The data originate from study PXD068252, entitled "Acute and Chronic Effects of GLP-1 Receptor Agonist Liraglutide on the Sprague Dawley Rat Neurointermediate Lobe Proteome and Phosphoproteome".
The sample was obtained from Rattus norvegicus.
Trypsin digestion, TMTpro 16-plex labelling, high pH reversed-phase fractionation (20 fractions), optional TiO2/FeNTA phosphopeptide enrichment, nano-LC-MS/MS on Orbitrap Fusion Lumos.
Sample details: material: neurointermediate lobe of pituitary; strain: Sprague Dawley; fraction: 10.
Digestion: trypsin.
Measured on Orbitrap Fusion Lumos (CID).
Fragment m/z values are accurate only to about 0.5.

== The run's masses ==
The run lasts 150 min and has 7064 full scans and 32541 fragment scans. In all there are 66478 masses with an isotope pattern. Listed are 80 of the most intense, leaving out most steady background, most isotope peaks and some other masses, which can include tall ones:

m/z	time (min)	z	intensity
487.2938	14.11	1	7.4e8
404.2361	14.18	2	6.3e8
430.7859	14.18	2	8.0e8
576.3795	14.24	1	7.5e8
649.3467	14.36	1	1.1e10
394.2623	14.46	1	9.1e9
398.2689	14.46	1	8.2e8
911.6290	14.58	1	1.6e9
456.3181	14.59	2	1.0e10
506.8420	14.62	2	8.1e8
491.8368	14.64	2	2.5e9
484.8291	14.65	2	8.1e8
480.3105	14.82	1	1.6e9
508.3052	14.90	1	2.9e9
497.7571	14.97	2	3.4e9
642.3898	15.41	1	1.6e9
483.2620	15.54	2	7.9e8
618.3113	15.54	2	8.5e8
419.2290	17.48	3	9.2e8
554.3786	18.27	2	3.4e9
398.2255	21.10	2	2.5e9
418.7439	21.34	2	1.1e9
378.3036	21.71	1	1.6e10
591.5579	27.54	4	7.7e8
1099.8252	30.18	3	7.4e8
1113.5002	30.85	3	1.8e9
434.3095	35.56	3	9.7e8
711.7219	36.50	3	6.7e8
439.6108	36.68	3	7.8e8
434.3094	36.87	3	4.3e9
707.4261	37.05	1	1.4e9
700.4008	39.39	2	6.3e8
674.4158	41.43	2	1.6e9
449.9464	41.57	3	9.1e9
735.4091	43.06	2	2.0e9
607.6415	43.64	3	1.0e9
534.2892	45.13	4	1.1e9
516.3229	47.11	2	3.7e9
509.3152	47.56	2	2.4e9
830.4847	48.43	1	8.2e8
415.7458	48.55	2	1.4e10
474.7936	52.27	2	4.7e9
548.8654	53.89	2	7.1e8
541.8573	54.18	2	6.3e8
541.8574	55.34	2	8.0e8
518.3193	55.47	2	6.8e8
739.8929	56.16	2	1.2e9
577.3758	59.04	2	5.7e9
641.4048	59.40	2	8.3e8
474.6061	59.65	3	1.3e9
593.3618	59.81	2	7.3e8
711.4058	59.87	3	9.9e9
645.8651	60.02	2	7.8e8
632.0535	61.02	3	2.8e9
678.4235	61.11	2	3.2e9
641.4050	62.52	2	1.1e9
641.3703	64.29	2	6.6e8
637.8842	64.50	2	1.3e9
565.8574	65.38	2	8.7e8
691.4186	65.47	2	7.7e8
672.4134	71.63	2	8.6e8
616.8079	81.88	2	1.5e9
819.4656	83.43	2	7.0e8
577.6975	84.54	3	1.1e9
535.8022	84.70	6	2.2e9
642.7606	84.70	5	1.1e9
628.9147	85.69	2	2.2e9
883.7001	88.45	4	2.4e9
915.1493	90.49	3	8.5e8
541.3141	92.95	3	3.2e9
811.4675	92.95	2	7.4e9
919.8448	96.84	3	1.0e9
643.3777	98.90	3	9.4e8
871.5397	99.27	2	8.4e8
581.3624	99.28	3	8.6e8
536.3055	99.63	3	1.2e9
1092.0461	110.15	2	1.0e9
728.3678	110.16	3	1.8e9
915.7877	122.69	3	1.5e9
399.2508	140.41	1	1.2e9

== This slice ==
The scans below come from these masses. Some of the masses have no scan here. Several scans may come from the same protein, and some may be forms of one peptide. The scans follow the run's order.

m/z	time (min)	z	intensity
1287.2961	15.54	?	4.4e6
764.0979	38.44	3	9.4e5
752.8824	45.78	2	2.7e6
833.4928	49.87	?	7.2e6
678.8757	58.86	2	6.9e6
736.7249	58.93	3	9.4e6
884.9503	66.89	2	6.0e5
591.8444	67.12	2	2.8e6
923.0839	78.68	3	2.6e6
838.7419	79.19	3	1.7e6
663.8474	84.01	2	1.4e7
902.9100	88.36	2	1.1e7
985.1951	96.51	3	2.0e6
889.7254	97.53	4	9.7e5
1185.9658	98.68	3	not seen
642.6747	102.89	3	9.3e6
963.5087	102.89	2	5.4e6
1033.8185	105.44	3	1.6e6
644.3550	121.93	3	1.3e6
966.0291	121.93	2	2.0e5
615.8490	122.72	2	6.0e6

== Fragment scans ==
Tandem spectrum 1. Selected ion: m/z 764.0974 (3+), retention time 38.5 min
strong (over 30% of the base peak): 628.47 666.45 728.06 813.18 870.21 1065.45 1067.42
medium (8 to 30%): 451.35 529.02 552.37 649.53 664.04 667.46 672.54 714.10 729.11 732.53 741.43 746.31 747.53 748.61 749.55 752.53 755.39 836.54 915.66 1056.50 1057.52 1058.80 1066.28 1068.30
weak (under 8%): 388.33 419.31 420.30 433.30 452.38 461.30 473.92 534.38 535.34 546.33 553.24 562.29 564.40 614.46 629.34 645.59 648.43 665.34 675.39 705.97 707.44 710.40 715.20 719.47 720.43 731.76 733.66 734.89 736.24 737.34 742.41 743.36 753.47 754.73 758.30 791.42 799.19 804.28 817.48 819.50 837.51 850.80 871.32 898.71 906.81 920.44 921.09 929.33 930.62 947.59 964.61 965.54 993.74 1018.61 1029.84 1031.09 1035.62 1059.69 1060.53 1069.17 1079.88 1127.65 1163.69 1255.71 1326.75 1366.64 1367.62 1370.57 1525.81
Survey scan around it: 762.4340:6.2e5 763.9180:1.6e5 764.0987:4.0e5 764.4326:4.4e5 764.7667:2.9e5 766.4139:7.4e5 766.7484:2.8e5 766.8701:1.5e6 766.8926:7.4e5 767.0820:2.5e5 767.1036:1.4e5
Top candidate: (tmtpro)-RPGGPTGEAQAQAVNTK(tmtpro)
Confidence: 0.99
Protein: LLGL scribble cell polarity complex component 2 (Llgl2, A0A8I5Y153)
Annotation:
m/z 451.35: y1
m/z 452.38: y1 13C
m/z 461.30: b1
m/z 529.02: b8²⁺
m/z 534.38: y2-H2O
m/z 535.34: y2-NH3
m/z 552.37: y2
m/z 553.24: y2 13C
m/z 564.40: b9²⁺
m/z 628.47: b10²⁺
m/z 648.43: y3-H2O
m/z 664.04: b11²⁺
m/z 666.45: y3
m/z 667.46: y3 13C
m/z 672.54: b4
m/z 728.06: b12²⁺
m/z 741.43: a5
m/z 747.53: y4-H2O
m/z 748.61: y4-H2O 13C
m/z 752.53: y12-H2O²⁺ or b5-NH3
m/z 813.18: b14²⁺
m/z 819.50: y5-NH3
m/z 836.54: y5
m/z 837.51: y5 13C
m/z 870.21: b15²⁺
m/z 915.66: y16²⁺
m/z 947.59: y6-NH3
m/z 964.61: y6
m/z 965.54: y6 13C
m/z 1018.61: y7-NH3
m/z 1035.62: y7
m/z 1056.50: b8
m/z 1127.65: b9
m/z 1163.69: y8
m/z 1255.71: b10
m/z 1326.75: b11
m/z 1525.81: b13

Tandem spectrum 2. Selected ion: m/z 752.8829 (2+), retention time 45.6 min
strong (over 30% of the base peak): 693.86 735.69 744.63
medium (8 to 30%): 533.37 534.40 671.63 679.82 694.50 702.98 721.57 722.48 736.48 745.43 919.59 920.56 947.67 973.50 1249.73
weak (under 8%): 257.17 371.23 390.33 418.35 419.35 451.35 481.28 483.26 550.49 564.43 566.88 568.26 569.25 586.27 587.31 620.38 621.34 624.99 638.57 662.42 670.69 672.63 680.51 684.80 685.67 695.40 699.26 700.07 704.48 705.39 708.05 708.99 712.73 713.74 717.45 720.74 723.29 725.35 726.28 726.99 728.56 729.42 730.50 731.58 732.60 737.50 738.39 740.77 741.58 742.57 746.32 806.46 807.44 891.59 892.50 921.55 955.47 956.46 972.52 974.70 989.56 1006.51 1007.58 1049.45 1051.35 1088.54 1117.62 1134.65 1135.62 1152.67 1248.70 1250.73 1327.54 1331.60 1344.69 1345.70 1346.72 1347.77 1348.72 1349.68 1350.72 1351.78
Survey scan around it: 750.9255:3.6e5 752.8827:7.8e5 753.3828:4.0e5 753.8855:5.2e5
Top candidate: (tmtpro)-IDSEGISQNHT
Confidence: 0.99
Protein: Peroxisomal multifunctional enzyme type 2 (Hsd17b4, P97852)
Annotation:
m/z 257.17: y2
m/z 418.35: b1
m/z 533.37: b2
m/z 534.40: b2 13C
m/z 568.26: y5-H2O
m/z 569.25: y5-NH3
m/z 586.27: y5
m/z 620.38: b3
m/z 699.26: y6
m/z 721.57: a4
m/z 738.39: y7-H2O
m/z 806.46: b5
m/z 919.59: b6
m/z 955.47: y9-NH3
m/z 956.46: y9-NH3 13C
m/z 972.52: y9
m/z 1006.51: b7
m/z 1117.62: b8-NH3
m/z 1134.65: b8
m/z 1248.70: b9

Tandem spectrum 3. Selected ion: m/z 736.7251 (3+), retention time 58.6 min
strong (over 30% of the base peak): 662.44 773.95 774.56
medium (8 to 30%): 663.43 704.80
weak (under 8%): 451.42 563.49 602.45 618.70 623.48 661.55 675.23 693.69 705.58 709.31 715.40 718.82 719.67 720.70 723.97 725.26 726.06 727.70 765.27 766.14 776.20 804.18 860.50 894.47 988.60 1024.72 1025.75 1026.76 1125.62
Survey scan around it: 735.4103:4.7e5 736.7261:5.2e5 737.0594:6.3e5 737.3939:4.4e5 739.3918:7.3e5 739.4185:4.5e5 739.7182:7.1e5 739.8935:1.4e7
Top candidate: (tmtpro)-EIDPPVQHQEEIVQSR
Confidence: 0.90
Protein: Extracellular matrix protein 1 (Ecm1, Q62894)
Annotation:
m/z 662.44: b3
m/z 663.43: b3 13C
m/z 773.95: y13²⁺

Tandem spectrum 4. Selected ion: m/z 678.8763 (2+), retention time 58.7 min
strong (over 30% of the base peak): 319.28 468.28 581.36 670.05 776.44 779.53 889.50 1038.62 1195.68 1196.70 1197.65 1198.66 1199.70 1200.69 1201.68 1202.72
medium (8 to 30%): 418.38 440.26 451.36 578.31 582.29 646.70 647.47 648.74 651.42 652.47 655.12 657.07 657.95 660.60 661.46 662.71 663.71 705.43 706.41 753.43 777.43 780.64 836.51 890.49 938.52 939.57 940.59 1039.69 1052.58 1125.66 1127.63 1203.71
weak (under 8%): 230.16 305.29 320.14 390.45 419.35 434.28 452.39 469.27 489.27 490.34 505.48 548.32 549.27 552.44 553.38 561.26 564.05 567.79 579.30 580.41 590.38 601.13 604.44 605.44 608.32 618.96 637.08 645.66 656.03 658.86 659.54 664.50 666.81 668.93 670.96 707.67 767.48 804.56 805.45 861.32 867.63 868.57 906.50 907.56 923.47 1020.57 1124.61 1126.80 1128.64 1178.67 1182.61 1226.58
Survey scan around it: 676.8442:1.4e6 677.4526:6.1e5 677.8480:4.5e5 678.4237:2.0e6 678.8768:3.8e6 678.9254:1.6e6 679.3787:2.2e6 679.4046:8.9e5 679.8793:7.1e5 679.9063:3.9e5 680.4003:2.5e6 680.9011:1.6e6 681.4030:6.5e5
Top candidate: (tmtpro)-YIVVGSDSGR
Confidence: 0.99
Protein: Splicing factor 3B subunit 3 (Sf3b3, E9PT66)
Annotation:
m/z 319.28: y3
m/z 434.28: y4
m/z 440.26: a1
m/z 468.28: b1
m/z 469.27: b1 13C
m/z 553.38: a2
m/z 561.26: y6-NH3
m/z 578.31: y6
m/z 579.30: y6 13C
m/z 581.36: b2
m/z 582.29: b2 13C
m/z 670.05: precursor-H2O²⁺
m/z 776.44: y8
m/z 777.43: y8 13C
m/z 779.53: b4
m/z 780.64: b4 13C
m/z 836.51: b5
m/z 889.50: y9
m/z 890.49: y9 13C
m/z 1020.57: b7-H2O
m/z 1038.62: b7
m/z 1039.69: b7 13C
m/z 1125.66: b8
m/z 1126.80: b8 13C
m/z 1182.61: b9

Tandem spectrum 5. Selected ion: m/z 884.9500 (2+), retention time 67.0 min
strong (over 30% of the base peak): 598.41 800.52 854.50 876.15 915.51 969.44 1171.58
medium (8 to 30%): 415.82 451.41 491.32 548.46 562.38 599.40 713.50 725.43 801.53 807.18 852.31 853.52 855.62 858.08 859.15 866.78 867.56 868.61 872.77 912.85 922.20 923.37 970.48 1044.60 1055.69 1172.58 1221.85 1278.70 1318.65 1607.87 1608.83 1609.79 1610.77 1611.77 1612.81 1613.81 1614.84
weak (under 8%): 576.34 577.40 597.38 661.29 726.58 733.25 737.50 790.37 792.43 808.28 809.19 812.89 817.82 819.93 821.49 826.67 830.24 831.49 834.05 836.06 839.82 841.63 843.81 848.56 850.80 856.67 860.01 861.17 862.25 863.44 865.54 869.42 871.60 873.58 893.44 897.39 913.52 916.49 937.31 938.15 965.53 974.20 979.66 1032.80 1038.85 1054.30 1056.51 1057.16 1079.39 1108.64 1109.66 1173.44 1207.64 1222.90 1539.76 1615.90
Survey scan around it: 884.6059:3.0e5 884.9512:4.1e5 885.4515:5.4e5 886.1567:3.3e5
Top candidate: (tmtpro)-GEAYEN(deam)SDFK(tmtpro)
Confidence: 0.99
Protein: G-protein coupled receptor-associated sorting protein 1 (Gprasp1, Q920R4)
Annotation:
m/z 451.41: y1
m/z 491.32: b2
m/z 562.38: b3
m/z 598.41: y2
m/z 599.40: y2 13C
m/z 713.50: y3
m/z 725.43: b4
m/z 726.58: b4 13C
m/z 800.52: y4
m/z 801.53: y4 13C
m/z 854.50: b5
m/z 855.62: b5 13C
m/z 876.15: precursor-H2O²⁺
m/z 915.51: y5
m/z 916.49: y5 13C
m/z 969.44: b6
m/z 970.48: b6 13C
m/z 1044.60: y6
m/z 1056.51: b7
m/z 1171.58: b8
m/z 1172.58: b8 13C
m/z 1207.64: y7
m/z 1278.70: y8
m/z 1318.65: b9

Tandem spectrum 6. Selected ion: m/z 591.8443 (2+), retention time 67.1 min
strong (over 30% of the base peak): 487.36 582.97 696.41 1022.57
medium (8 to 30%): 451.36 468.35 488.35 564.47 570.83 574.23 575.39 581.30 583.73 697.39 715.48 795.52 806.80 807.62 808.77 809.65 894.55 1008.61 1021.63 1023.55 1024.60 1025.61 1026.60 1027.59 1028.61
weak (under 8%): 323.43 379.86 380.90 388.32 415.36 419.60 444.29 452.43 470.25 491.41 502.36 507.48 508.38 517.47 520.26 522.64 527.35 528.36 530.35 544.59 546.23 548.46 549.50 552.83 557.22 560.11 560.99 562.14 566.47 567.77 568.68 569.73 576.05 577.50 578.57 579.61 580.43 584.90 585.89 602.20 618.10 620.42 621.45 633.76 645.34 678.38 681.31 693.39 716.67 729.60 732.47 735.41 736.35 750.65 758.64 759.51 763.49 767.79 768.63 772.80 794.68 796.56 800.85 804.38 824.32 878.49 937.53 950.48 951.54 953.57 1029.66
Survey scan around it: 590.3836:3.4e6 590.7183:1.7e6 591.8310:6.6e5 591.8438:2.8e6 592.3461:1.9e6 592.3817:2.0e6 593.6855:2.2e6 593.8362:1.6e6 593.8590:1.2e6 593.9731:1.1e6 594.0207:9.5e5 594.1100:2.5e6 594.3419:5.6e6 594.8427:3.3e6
Top candidate: (tmtpro)-YLDVVNR
Confidence: 0.99
Protein: VWFA and cache domain-containing protein 1 (Cachd1, A0A8I6A388)
Annotation:
m/z 388.32: y3
m/z 468.35: b1
m/z 487.36: y4
m/z 488.35: y4 13C
m/z 581.30: b2
m/z 582.97: precursor-H2O²⁺
m/z 678.38: b3-H2O
m/z 696.41: b3
m/z 697.39: b3 13C
m/z 715.48: y6
m/z 716.67: y6 13C
m/z 795.52: b4
m/z 796.56: b4 13C
m/z 894.55: b5
m/z 1008.61: b6

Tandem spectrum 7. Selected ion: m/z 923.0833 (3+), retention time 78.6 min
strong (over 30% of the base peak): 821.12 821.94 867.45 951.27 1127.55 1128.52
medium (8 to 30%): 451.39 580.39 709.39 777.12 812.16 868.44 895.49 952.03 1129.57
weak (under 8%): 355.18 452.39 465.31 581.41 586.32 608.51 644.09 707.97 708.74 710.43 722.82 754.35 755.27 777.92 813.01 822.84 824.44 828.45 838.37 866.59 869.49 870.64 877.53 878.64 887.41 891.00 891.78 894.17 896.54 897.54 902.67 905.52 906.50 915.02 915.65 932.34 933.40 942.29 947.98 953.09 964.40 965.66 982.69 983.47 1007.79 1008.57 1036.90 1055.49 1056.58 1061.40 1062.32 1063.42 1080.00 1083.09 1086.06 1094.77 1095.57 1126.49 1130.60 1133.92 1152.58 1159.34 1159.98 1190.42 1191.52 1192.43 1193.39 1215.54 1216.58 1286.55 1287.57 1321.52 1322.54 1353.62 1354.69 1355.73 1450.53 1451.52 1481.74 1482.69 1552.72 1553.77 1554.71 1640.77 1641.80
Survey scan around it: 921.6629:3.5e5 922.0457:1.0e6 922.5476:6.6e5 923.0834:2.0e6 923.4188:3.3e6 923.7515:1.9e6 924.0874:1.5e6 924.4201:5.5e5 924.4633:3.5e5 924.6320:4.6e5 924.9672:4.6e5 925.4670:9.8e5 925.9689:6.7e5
Top candidate: (tmtpro)-C(cam)C(cam)ELPYPEQAC(cam)C(cam)GEEEK(tmtpro)
Confidence: 0.99
Protein: Extracellular matrix protein 1 (Ecm1, Q62894)
Annotation:
m/z 451.39: y1
m/z 452.39: y1 13C
m/z 465.31: b1
m/z 580.39: y2
m/z 581.41: y2 13C
m/z 707.97: y9²⁺
m/z 709.39: y3
m/z 710.43: y3 13C
m/z 754.35: b3
m/z 755.27: b3 13C
m/z 777.12: b10²⁺
m/z 812.16: y11-H2O²⁺
m/z 821.12: y11²⁺
m/z 867.45: b4
m/z 868.44: b4 13C
m/z 895.49: y5
m/z 896.54: y5 13C
m/z 951.27: y13²⁺
m/z 1055.49: y6
m/z 1056.58: y6 13C
m/z 1127.55: b6
m/z 1128.52: b6 13C
m/z 1215.54: y7
m/z 1216.58: y7 13C
m/z 1286.55: y8
m/z 1353.62: b8
m/z 1481.74: b9
m/z 1552.72: b10
m/z 1553.77: b10 13C
m/z 1640.77: y11

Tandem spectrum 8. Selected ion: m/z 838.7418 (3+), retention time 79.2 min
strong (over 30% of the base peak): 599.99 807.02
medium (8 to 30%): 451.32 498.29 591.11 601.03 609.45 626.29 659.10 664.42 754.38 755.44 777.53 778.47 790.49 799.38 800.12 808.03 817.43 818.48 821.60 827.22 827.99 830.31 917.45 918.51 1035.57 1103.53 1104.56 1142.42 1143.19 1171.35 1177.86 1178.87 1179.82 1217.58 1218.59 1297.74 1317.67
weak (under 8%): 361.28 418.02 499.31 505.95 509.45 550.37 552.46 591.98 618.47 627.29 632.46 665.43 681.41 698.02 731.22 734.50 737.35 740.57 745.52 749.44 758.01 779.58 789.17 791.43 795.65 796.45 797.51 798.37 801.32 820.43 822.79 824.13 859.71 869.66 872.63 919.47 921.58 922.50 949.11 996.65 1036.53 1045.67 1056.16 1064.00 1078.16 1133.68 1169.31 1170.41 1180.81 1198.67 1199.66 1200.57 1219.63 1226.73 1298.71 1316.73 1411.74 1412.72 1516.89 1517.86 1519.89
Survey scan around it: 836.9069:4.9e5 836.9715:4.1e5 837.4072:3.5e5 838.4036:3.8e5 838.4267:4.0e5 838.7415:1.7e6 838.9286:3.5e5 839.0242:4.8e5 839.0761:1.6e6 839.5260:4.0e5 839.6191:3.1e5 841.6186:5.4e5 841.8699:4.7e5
Top candidate: (tmtpro)-STGNIGSNYVNWYQQHEGR
Confidence: 0.99
Protein: Ig-like domain-containing protein (AABR07034730.2, A0A8I6A3F2)
Annotation:
m/z 361.28: y3
m/z 498.29: y4
m/z 499.31: y4 13C
m/z 550.37: b3
m/z 591.11: b9-H2O²⁺
m/z 599.99: b9²⁺
m/z 609.45: y9²⁺
m/z 626.29: y5
m/z 659.10: y10²⁺
m/z 664.42: b4
m/z 665.43: b4 13C
m/z 737.35: y6-NH3
m/z 740.57: y11²⁺
m/z 754.38: y6
m/z 777.53: b5
m/z 778.47: b5 13C
m/z 790.49: b12-H2O²⁺
m/z 797.51: y12²⁺
m/z 799.38: b12²⁺
m/z 817.43: b6-NH3
m/z 869.66: y14²⁺
m/z 917.45: y7
m/z 918.51: y7 13C
m/z 921.58: b7
m/z 922.50: b7 13C
m/z 1035.57: b8
m/z 1036.53: b8 13C
m/z 1103.53: y8
m/z 1104.56: y8 13C
m/z 1142.42: b17²⁺
m/z 1198.67: b9
m/z 1199.66: b9 13C
m/z 1217.58: y9
m/z 1297.74: b10
m/z 1298.71: b10 13C
m/z 1316.73: y10
m/z 1411.74: b11

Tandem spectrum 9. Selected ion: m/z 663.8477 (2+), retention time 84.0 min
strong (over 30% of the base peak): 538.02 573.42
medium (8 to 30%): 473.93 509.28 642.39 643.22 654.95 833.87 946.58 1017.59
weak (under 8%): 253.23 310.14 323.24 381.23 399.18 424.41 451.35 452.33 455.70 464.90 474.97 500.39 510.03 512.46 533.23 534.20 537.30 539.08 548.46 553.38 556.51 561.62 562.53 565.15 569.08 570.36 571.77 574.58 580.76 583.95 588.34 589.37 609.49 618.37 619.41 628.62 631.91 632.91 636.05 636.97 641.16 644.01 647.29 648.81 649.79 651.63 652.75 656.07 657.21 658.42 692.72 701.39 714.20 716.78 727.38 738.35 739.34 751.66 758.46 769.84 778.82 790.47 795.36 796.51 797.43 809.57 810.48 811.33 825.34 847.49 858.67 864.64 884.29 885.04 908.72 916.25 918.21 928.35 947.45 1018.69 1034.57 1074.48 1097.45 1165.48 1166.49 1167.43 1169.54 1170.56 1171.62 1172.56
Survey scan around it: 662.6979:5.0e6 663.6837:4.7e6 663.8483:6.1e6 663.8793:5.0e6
Top candidate: (tmtpro)-DLEQGVAGAY
Confidence: 0.85
Alternative assignments: something else (confidence 0.15)
Protein: Glyoxylate reductase/hydroxypyruvate reductase (Grhpr, A0A8J8XIM5)
Annotation:
m/z 310.14: y3
m/z 381.23: y4
m/z 537.30: y6
m/z 654.95: precursor-H2O²⁺
m/z 790.47: b4
m/z 847.49: b5
m/z 946.58: b6
m/z 947.45: b6 13C
m/z 1017.59: b7
m/z 1018.69: b7 13C

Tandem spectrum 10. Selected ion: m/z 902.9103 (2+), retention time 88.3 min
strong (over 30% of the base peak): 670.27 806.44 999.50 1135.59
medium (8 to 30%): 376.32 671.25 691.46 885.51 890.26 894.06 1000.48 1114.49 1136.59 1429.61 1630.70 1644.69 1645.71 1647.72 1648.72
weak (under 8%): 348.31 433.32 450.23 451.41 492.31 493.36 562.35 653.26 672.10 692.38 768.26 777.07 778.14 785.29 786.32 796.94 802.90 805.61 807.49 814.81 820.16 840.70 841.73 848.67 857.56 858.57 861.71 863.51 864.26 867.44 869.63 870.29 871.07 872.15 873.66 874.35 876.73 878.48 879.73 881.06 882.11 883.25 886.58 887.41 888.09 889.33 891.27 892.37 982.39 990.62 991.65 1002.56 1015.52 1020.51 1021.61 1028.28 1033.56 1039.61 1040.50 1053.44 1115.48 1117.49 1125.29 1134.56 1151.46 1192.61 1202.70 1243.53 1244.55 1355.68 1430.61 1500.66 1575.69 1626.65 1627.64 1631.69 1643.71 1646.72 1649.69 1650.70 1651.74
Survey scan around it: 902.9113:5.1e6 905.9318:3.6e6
Top candidate: (tmtpro)-AWEDTLDGYC(cam)DR
Confidence: 0.99
Protein: Extracellular matrix protein 1 (Ecm1, Q62894)
Annotation:
m/z 348.31: a1
m/z 376.32: b1
m/z 450.23: y3
m/z 562.35: b2
m/z 653.26: y5-NH3
m/z 670.27: y5
m/z 671.25: y5 13C
m/z 691.46: b3
m/z 692.38: b3 13C
m/z 785.29: y6
m/z 786.32: y6 13C
m/z 806.44: b4
m/z 807.49: b4 13C
m/z 894.06: precursor-H2O²⁺
m/z 999.50: y8
m/z 1000.48: y8 13C
m/z 1002.56: b6-H2O
m/z 1020.51: b6
m/z 1021.61: b6 13C
m/z 1114.49: y9
m/z 1115.48: y9 13C
m/z 1117.49: b7-H2O
m/z 1135.59: b7
m/z 1136.59: b7 13C
m/z 1192.61: b8
m/z 1243.53: y10
m/z 1244.55: y10 13C
m/z 1355.68: b9
m/z 1429.61: y11
m/z 1430.61: y11 13C
m/z 1630.70: b11
m/z 1631.69: b11 13C

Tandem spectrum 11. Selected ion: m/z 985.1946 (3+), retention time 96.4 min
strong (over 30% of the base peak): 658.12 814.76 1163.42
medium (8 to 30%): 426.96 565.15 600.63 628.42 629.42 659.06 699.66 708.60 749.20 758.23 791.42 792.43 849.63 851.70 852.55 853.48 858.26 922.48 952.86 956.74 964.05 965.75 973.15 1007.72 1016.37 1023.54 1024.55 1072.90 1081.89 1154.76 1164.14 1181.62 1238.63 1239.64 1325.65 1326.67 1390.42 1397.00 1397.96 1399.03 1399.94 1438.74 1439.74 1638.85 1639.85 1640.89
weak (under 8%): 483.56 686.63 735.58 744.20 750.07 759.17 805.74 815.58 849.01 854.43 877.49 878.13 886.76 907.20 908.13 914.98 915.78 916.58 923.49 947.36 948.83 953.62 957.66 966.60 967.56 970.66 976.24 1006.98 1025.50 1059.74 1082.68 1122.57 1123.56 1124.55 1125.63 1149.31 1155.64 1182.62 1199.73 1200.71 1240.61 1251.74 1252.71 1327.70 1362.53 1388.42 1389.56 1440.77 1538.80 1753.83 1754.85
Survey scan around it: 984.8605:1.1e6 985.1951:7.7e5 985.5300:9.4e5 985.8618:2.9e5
Top candidate: (tmtpro)-K(tmtpro)DLYANTVLSGGSTM(ox)YPGIADR
Confidence: 0.99
Protein: a variant or close relative of Actin, cytoplasmic 1 (Actb, P60711)
Annotation:
m/z 426.96: b2²⁺
m/z 483.56: b3²⁺
m/z 565.15: b4²⁺
m/z 600.63: b5²⁺
m/z 628.42: y6
m/z 629.42: y6 13C
m/z 791.42: y7
m/z 792.43: y7 13C
m/z 878.13: y17²⁺
m/z 965.75: b3
m/z 966.60: b3 13C
m/z 1154.76: b16-H2O²⁺
m/z 1163.42: b16²⁺
m/z 1199.73: b5
m/z 1200.71: b5 13C
m/z 1390.42: b21²⁺
m/z 1397.00: b7-H2O
m/z 1397.96: b7-H2O 13C
m/z 1754.85: y17

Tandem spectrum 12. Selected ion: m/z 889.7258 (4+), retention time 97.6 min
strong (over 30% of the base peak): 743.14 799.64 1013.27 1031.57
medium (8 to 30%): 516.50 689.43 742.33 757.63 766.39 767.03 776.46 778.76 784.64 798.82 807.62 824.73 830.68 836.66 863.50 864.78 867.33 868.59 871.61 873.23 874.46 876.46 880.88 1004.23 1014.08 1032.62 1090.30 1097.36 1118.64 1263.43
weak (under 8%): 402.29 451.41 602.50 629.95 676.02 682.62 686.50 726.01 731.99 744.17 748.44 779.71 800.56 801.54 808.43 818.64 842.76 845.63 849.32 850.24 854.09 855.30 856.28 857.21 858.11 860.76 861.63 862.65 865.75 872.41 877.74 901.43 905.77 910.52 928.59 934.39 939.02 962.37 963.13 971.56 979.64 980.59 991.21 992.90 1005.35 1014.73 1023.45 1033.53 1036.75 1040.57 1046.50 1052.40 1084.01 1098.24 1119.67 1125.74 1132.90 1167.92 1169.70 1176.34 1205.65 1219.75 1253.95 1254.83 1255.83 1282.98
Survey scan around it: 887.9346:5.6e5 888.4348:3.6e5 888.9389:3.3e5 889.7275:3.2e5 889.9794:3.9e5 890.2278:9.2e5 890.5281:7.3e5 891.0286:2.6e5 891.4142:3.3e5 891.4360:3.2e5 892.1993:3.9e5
Top candidate: (tmtpro)-SFGDK(tmtpro)DLILPN(deam)GGTPAGTSSPASSSSLLNR
Confidence: 0.85
Alternative assignments: something else (confidence 0.15)
Protein: Sorting nexin-30 (Snx30, A0A0G2JUF2)
Annotation:
m/z 402.29: y3
m/z 516.50: y10²⁺
m/z 602.50: y5
m/z 689.43: y6
m/z 743.14: b8²⁺
m/z 757.63: y16-H2O²⁺
m/z 766.39: y16²⁺
m/z 776.46: y7
m/z 799.64: b9²⁺
m/z 836.66: y18-H2O²⁺
m/z 863.50: y8
m/z 1013.27: b14²⁺
m/z 1031.57: y10
m/z 1032.62: y10 13C
m/z 1097.36: b16²⁺
m/z 1118.64: y11
m/z 1119.67: y11 13C
m/z 1205.65: y12
m/z 1263.43: b20²⁺

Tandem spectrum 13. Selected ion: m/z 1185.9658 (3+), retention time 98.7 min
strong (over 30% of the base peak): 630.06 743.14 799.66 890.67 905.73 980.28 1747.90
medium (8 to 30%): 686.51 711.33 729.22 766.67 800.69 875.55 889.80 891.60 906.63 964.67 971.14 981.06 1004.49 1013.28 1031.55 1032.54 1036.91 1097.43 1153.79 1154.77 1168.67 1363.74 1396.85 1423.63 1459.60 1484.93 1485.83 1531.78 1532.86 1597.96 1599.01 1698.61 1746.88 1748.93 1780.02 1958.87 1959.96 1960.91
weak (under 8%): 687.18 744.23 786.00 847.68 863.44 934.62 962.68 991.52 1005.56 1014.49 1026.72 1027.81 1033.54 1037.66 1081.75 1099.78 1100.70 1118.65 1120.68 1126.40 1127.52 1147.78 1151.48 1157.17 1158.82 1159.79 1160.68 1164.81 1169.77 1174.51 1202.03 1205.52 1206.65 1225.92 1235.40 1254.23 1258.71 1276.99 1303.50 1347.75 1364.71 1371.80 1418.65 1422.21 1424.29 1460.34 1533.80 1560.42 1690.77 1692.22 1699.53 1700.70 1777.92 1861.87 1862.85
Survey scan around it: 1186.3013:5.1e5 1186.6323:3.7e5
The same neutral mass as scan 12, at another charge. Recurring here: that scan's b9²⁺, b14²⁺, b16²⁺, y8, y10, y11, y12 and y16²⁺.
Top candidate: (tmtpro)-SFGDK(tmtpro)DLILPN(deam)GGTPAGTSSPASSSSLLNR
Confidence: 0.98
Protein: Sorting nexin-30 (Snx30, A0A0G2JUF2)
Annotation:
m/z 630.06: b6²⁺
m/z 686.51: b7²⁺
m/z 711.33: b4
m/z 743.14: b8²⁺
m/z 766.67: y16²⁺
m/z 799.66: b9²⁺
m/z 863.44: y8
m/z 905.73: b11²⁺
m/z 962.68: b13²⁺
m/z 971.14: y21-H2O²⁺
m/z 980.28: y21²⁺
m/z 1013.28: b14²⁺
m/z 1031.55: y10
m/z 1032.54: y10 13C
m/z 1036.91: y22²⁺
m/z 1097.43: b16²⁺
m/z 1118.65: y11
m/z 1205.52: y12
m/z 1206.65: y12 13C
m/z 1258.71: b6
m/z 1363.74: y14
m/z 1364.71: y14 13C
m/z 1371.80: b7
m/z 1423.63: y26²⁺
m/z 1484.93: b8
m/z 1485.83: b8 13C
m/z 1531.78: y16
m/z 1532.86: y16 13C
m/z 1597.96: b9
m/z 1599.01: b9 13C
m/z 1746.88: y19
m/z 1861.87: y20
m/z 1862.85: y20 13C
m/z 1958.87: y21
m/z 1959.96: y21 13C

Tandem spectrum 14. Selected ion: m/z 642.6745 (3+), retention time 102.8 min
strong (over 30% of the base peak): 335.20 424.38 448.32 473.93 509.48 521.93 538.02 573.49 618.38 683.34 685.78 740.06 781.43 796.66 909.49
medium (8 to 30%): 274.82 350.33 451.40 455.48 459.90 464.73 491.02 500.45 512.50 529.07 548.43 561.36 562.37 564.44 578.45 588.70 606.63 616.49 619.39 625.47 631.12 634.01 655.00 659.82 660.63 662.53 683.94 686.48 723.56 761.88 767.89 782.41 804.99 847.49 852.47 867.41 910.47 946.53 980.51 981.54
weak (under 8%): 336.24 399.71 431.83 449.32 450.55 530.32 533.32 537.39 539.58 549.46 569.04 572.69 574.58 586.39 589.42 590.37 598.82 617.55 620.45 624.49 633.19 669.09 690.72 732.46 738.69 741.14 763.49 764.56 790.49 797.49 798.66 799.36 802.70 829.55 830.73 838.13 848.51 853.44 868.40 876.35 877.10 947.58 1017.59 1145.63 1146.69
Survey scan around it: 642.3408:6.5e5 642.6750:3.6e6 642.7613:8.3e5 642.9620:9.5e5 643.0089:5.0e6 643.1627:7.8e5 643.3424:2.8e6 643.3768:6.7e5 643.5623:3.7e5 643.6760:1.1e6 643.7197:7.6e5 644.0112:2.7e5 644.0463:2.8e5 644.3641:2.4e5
Relative to scan 9, this peptide measures about 599.32 Da heavier. Recurring here: that scan's b4, b5, b6 and b7. Shifted by that mass: that scan's y3 to 909.49 (y8 here), y4 to 980.51 (y9 here).
Top candidate: (tmtpro)-DLEQGVAGAYGLLC(cam)R
Confidence: 0.99
Protein: Glyoxylate reductase/hydroxypyruvate reductase (Grhpr, A0A8J8XIM5)
Annotation:
m/z 335.20: y2
m/z 424.38: b5²⁺
m/z 448.32: y3
m/z 449.32: y3 13C
m/z 455.48: y8²⁺
m/z 473.93: b6²⁺
m/z 491.02: y9²⁺
m/z 500.45: b7-H2O²⁺
m/z 509.48: b7²⁺
m/z 529.07: b8-H2O²⁺
m/z 533.32: b2
m/z 538.02: b8²⁺
m/z 561.36: y4
m/z 562.37: y4 13C
m/z 564.44: b9-H2O²⁺
m/z 569.04: y11²⁺
m/z 573.49: b9²⁺
m/z 618.38: y5
m/z 619.39: y5 13C
m/z 655.00: b10²⁺
m/z 662.53: b3
m/z 683.34: b11²⁺
m/z 740.06: b12²⁺
m/z 781.43: y6
m/z 782.41: y6 13C
m/z 790.49: b4
m/z 796.66: b13²⁺
m/z 829.55: b5-H2O
m/z 847.49: b5
m/z 848.51: b5 13C
m/z 852.47: y7
m/z 853.44: y7 13C
m/z 909.49: y8
m/z 910.47: y8 13C
m/z 946.53: b6
m/z 947.58: b6 13C
m/z 980.51: y9
m/z 981.54: y9 13C
m/z 1017.59: b7
m/z 1145.63: b9

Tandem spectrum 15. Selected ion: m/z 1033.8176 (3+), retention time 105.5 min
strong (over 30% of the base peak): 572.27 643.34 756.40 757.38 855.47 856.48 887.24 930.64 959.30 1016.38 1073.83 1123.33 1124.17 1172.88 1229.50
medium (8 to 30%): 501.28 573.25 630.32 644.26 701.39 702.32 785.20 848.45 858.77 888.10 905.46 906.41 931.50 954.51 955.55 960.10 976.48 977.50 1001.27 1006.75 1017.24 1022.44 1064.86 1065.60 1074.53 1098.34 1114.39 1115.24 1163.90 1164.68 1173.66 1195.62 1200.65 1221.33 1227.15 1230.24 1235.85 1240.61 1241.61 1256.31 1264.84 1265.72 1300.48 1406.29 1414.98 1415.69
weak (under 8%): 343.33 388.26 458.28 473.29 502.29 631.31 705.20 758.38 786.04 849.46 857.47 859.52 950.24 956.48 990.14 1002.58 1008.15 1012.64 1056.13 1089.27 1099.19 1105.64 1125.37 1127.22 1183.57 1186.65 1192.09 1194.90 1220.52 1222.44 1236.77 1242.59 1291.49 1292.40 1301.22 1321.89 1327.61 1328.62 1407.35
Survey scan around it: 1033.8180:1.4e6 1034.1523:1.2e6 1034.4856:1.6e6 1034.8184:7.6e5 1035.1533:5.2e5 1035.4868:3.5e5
Top candidate: (ac)-DDDIAALVVDNGSGM(ox)C(cam)K(tmtpro)AGFAGDDAPR
Confidence: 0.99
Protein: Actin, cytoplasmic 1 (Actb, P60711)
Annotation:
m/z 343.33: y3
m/z 388.26: b3
m/z 458.28: y4
m/z 473.29: a4
m/z 501.28: b4
m/z 502.29: b4 13C
m/z 572.27: b5
m/z 630.32: y6
m/z 631.31: y6 13C
m/z 643.34: b6
m/z 644.26: b6 13C
m/z 701.39: y7
m/z 702.32: y7 13C
m/z 756.40: b7
m/z 757.38: b7 13C
m/z 848.45: y8
m/z 855.47: b8
m/z 856.48: b8 13C
m/z 858.77: y13²⁺
m/z 887.24: y14²⁺
m/z 905.46: y9
m/z 906.41: y9 13C
m/z 930.64: y15²⁺
m/z 954.51: b9
m/z 955.55: b9 13C
m/z 959.30: y16²⁺
m/z 976.48: y10
m/z 977.50: y10 13C
m/z 1016.38: y17²⁺
m/z 1073.83: y18²⁺
m/z 1098.34: b18²⁺
m/z 1123.33: y19²⁺
m/z 1172.88: y20²⁺
m/z 1183.57: b11
m/z 1229.50: y21²⁺
m/z 1235.85: b21²⁺
m/z 1240.61: b12
m/z 1264.84: y22²⁺
m/z 1300.48: y23²⁺
m/z 1321.89: b23²⁺
m/z 1327.61: b13
m/z 1328.62: b13 13C
m/z 1414.98: b25²⁺

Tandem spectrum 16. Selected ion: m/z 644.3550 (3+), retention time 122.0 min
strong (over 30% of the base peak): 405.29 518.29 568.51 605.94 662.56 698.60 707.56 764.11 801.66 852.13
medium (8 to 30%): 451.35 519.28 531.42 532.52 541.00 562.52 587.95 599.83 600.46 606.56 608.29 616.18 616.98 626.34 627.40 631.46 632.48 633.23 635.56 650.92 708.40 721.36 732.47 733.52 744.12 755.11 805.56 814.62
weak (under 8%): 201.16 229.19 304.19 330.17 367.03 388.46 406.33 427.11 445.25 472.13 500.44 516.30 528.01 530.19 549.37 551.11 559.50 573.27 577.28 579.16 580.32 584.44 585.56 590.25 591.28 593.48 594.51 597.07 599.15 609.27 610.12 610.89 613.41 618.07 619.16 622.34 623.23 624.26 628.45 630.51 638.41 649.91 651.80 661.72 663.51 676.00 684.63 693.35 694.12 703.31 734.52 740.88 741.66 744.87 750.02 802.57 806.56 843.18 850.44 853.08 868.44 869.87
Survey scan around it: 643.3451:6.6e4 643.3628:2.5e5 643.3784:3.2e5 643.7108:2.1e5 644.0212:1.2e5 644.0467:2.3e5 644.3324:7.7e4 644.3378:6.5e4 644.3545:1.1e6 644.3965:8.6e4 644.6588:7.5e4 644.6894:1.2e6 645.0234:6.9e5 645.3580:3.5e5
Top candidate: DLTDYLM(ox)K(tmtpro)ILTER
Confidence: 0.99
Protein: Actin, cytoplasmic 1 (Actb, P60711) (or a close relative)
Annotation:
m/z 229.19: b2
m/z 304.19: y2
m/z 330.17: b3
m/z 405.29: y3
m/z 406.33: y3 13C
m/z 445.25: b4
m/z 518.29: y4
m/z 519.28: y4 13C
m/z 532.52: y6²⁺
m/z 568.51: y11³⁺
m/z 605.94: y7²⁺
m/z 608.29: b5
m/z 609.27: b5 13C
m/z 631.46: y5
m/z 650.92: b8²⁺
m/z 662.56: y8²⁺
m/z 698.60: b9-H2O²⁺
m/z 707.56: b9²⁺
m/z 721.36: b6
m/z 744.12: y9²⁺
m/z 755.11: b10-H2O²⁺
m/z 764.11: b10²⁺
m/z 801.66: y10²⁺
m/z 805.56: b11-H2O²⁺
m/z 814.62: b11²⁺
m/z 852.13: y11²⁺
m/z 868.44: b7

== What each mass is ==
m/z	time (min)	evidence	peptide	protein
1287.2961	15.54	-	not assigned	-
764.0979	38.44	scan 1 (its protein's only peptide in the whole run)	(tmtpro)-RPGGPTGEAQAQAVNTK(tmtpro)	Llgl2 (rests on one peptide)
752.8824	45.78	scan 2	(tmtpro)-IDSEGISQNHT	Hsd17b4
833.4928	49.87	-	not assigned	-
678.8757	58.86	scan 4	(tmtpro)-YIVVGSDSGR	Sf3b3
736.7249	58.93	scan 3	(tmtpro)-EIDPPVQHQEEIVQSR	Ecm1
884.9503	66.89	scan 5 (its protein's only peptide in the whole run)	(tmtpro)-GEAYEN(deam)SDFK(tmtpro)	Gprasp1 (rests on one peptide)
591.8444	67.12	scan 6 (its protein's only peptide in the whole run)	(tmtpro)-YLDVVNR	Cachd1 (rests on one peptide)
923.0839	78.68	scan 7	(tmtpro)-C(cam)C(cam)ELPYPEQAC(cam)C(cam)GEEEK(tmtpro)	Ecm1
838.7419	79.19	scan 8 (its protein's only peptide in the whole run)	(tmtpro)-STGNIGSNYVNWYQQHEGR	Ig-like domain-containing protein (A0A8I6A3F2) (rests on one peptide)
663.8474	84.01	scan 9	(tmtpro)-DLEQGVAGAY	Grhpr
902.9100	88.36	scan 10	(tmtpro)-AWEDTLDGYC(cam)DR	Ecm1
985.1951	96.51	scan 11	(tmtpro)-K(tmtpro)DLYANTVLSGGSTM(ox)YPGIADR	a variant or close relative of Actb
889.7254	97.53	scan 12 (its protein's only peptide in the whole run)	(tmtpro)-SFGDK(tmtpro)DLILPN(deam)GGTPAGTSSPASSSSLLNR	Snx30 (rests on one peptide)
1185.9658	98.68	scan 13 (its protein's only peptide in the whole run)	(tmtpro)-SFGDK(tmtpro)DLILPN(deam)GGTPAGTSSPASSSSLLNR	Snx30 (rests on one peptide)
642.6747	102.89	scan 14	(tmtpro)-DLEQGVAGAYGLLC(cam)R	Grhpr
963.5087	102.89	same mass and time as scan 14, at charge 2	(tmtpro)-DLEQGVAGAYGLLC(cam)R	Grhpr
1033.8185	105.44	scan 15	(ac)-DDDIAALVVDNGSGM(ox)C(cam)K(tmtpro)AGFAGDDAPR	Actb
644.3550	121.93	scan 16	DLTDYLM(ox)K(tmtpro)ILTER	Actb (or a close relative)
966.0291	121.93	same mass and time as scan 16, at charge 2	DLTDYLM(ox)K(tmtpro)ILTER	Actb (or a close relative)
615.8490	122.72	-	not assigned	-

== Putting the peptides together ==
- Scans 3, 7 and 10: 3 peptides of Extracellular matrix protein 1 (Ecm1, Q62894). These scans cover residues 133-148, 383-394 and 471-487 of its 562 residues.
- Scans 9 and 14: 2 peptides of Glyoxylate reductase/hydroxypyruvate reductase (Grhpr, A0A8J8XIM5). These scans cover residues 88-102 of its 372 residues.
- Scans 11, 15 and 16: 3 peptides of Actin, cytoplasmic 1 (Actb, P60711) or of its close relatives.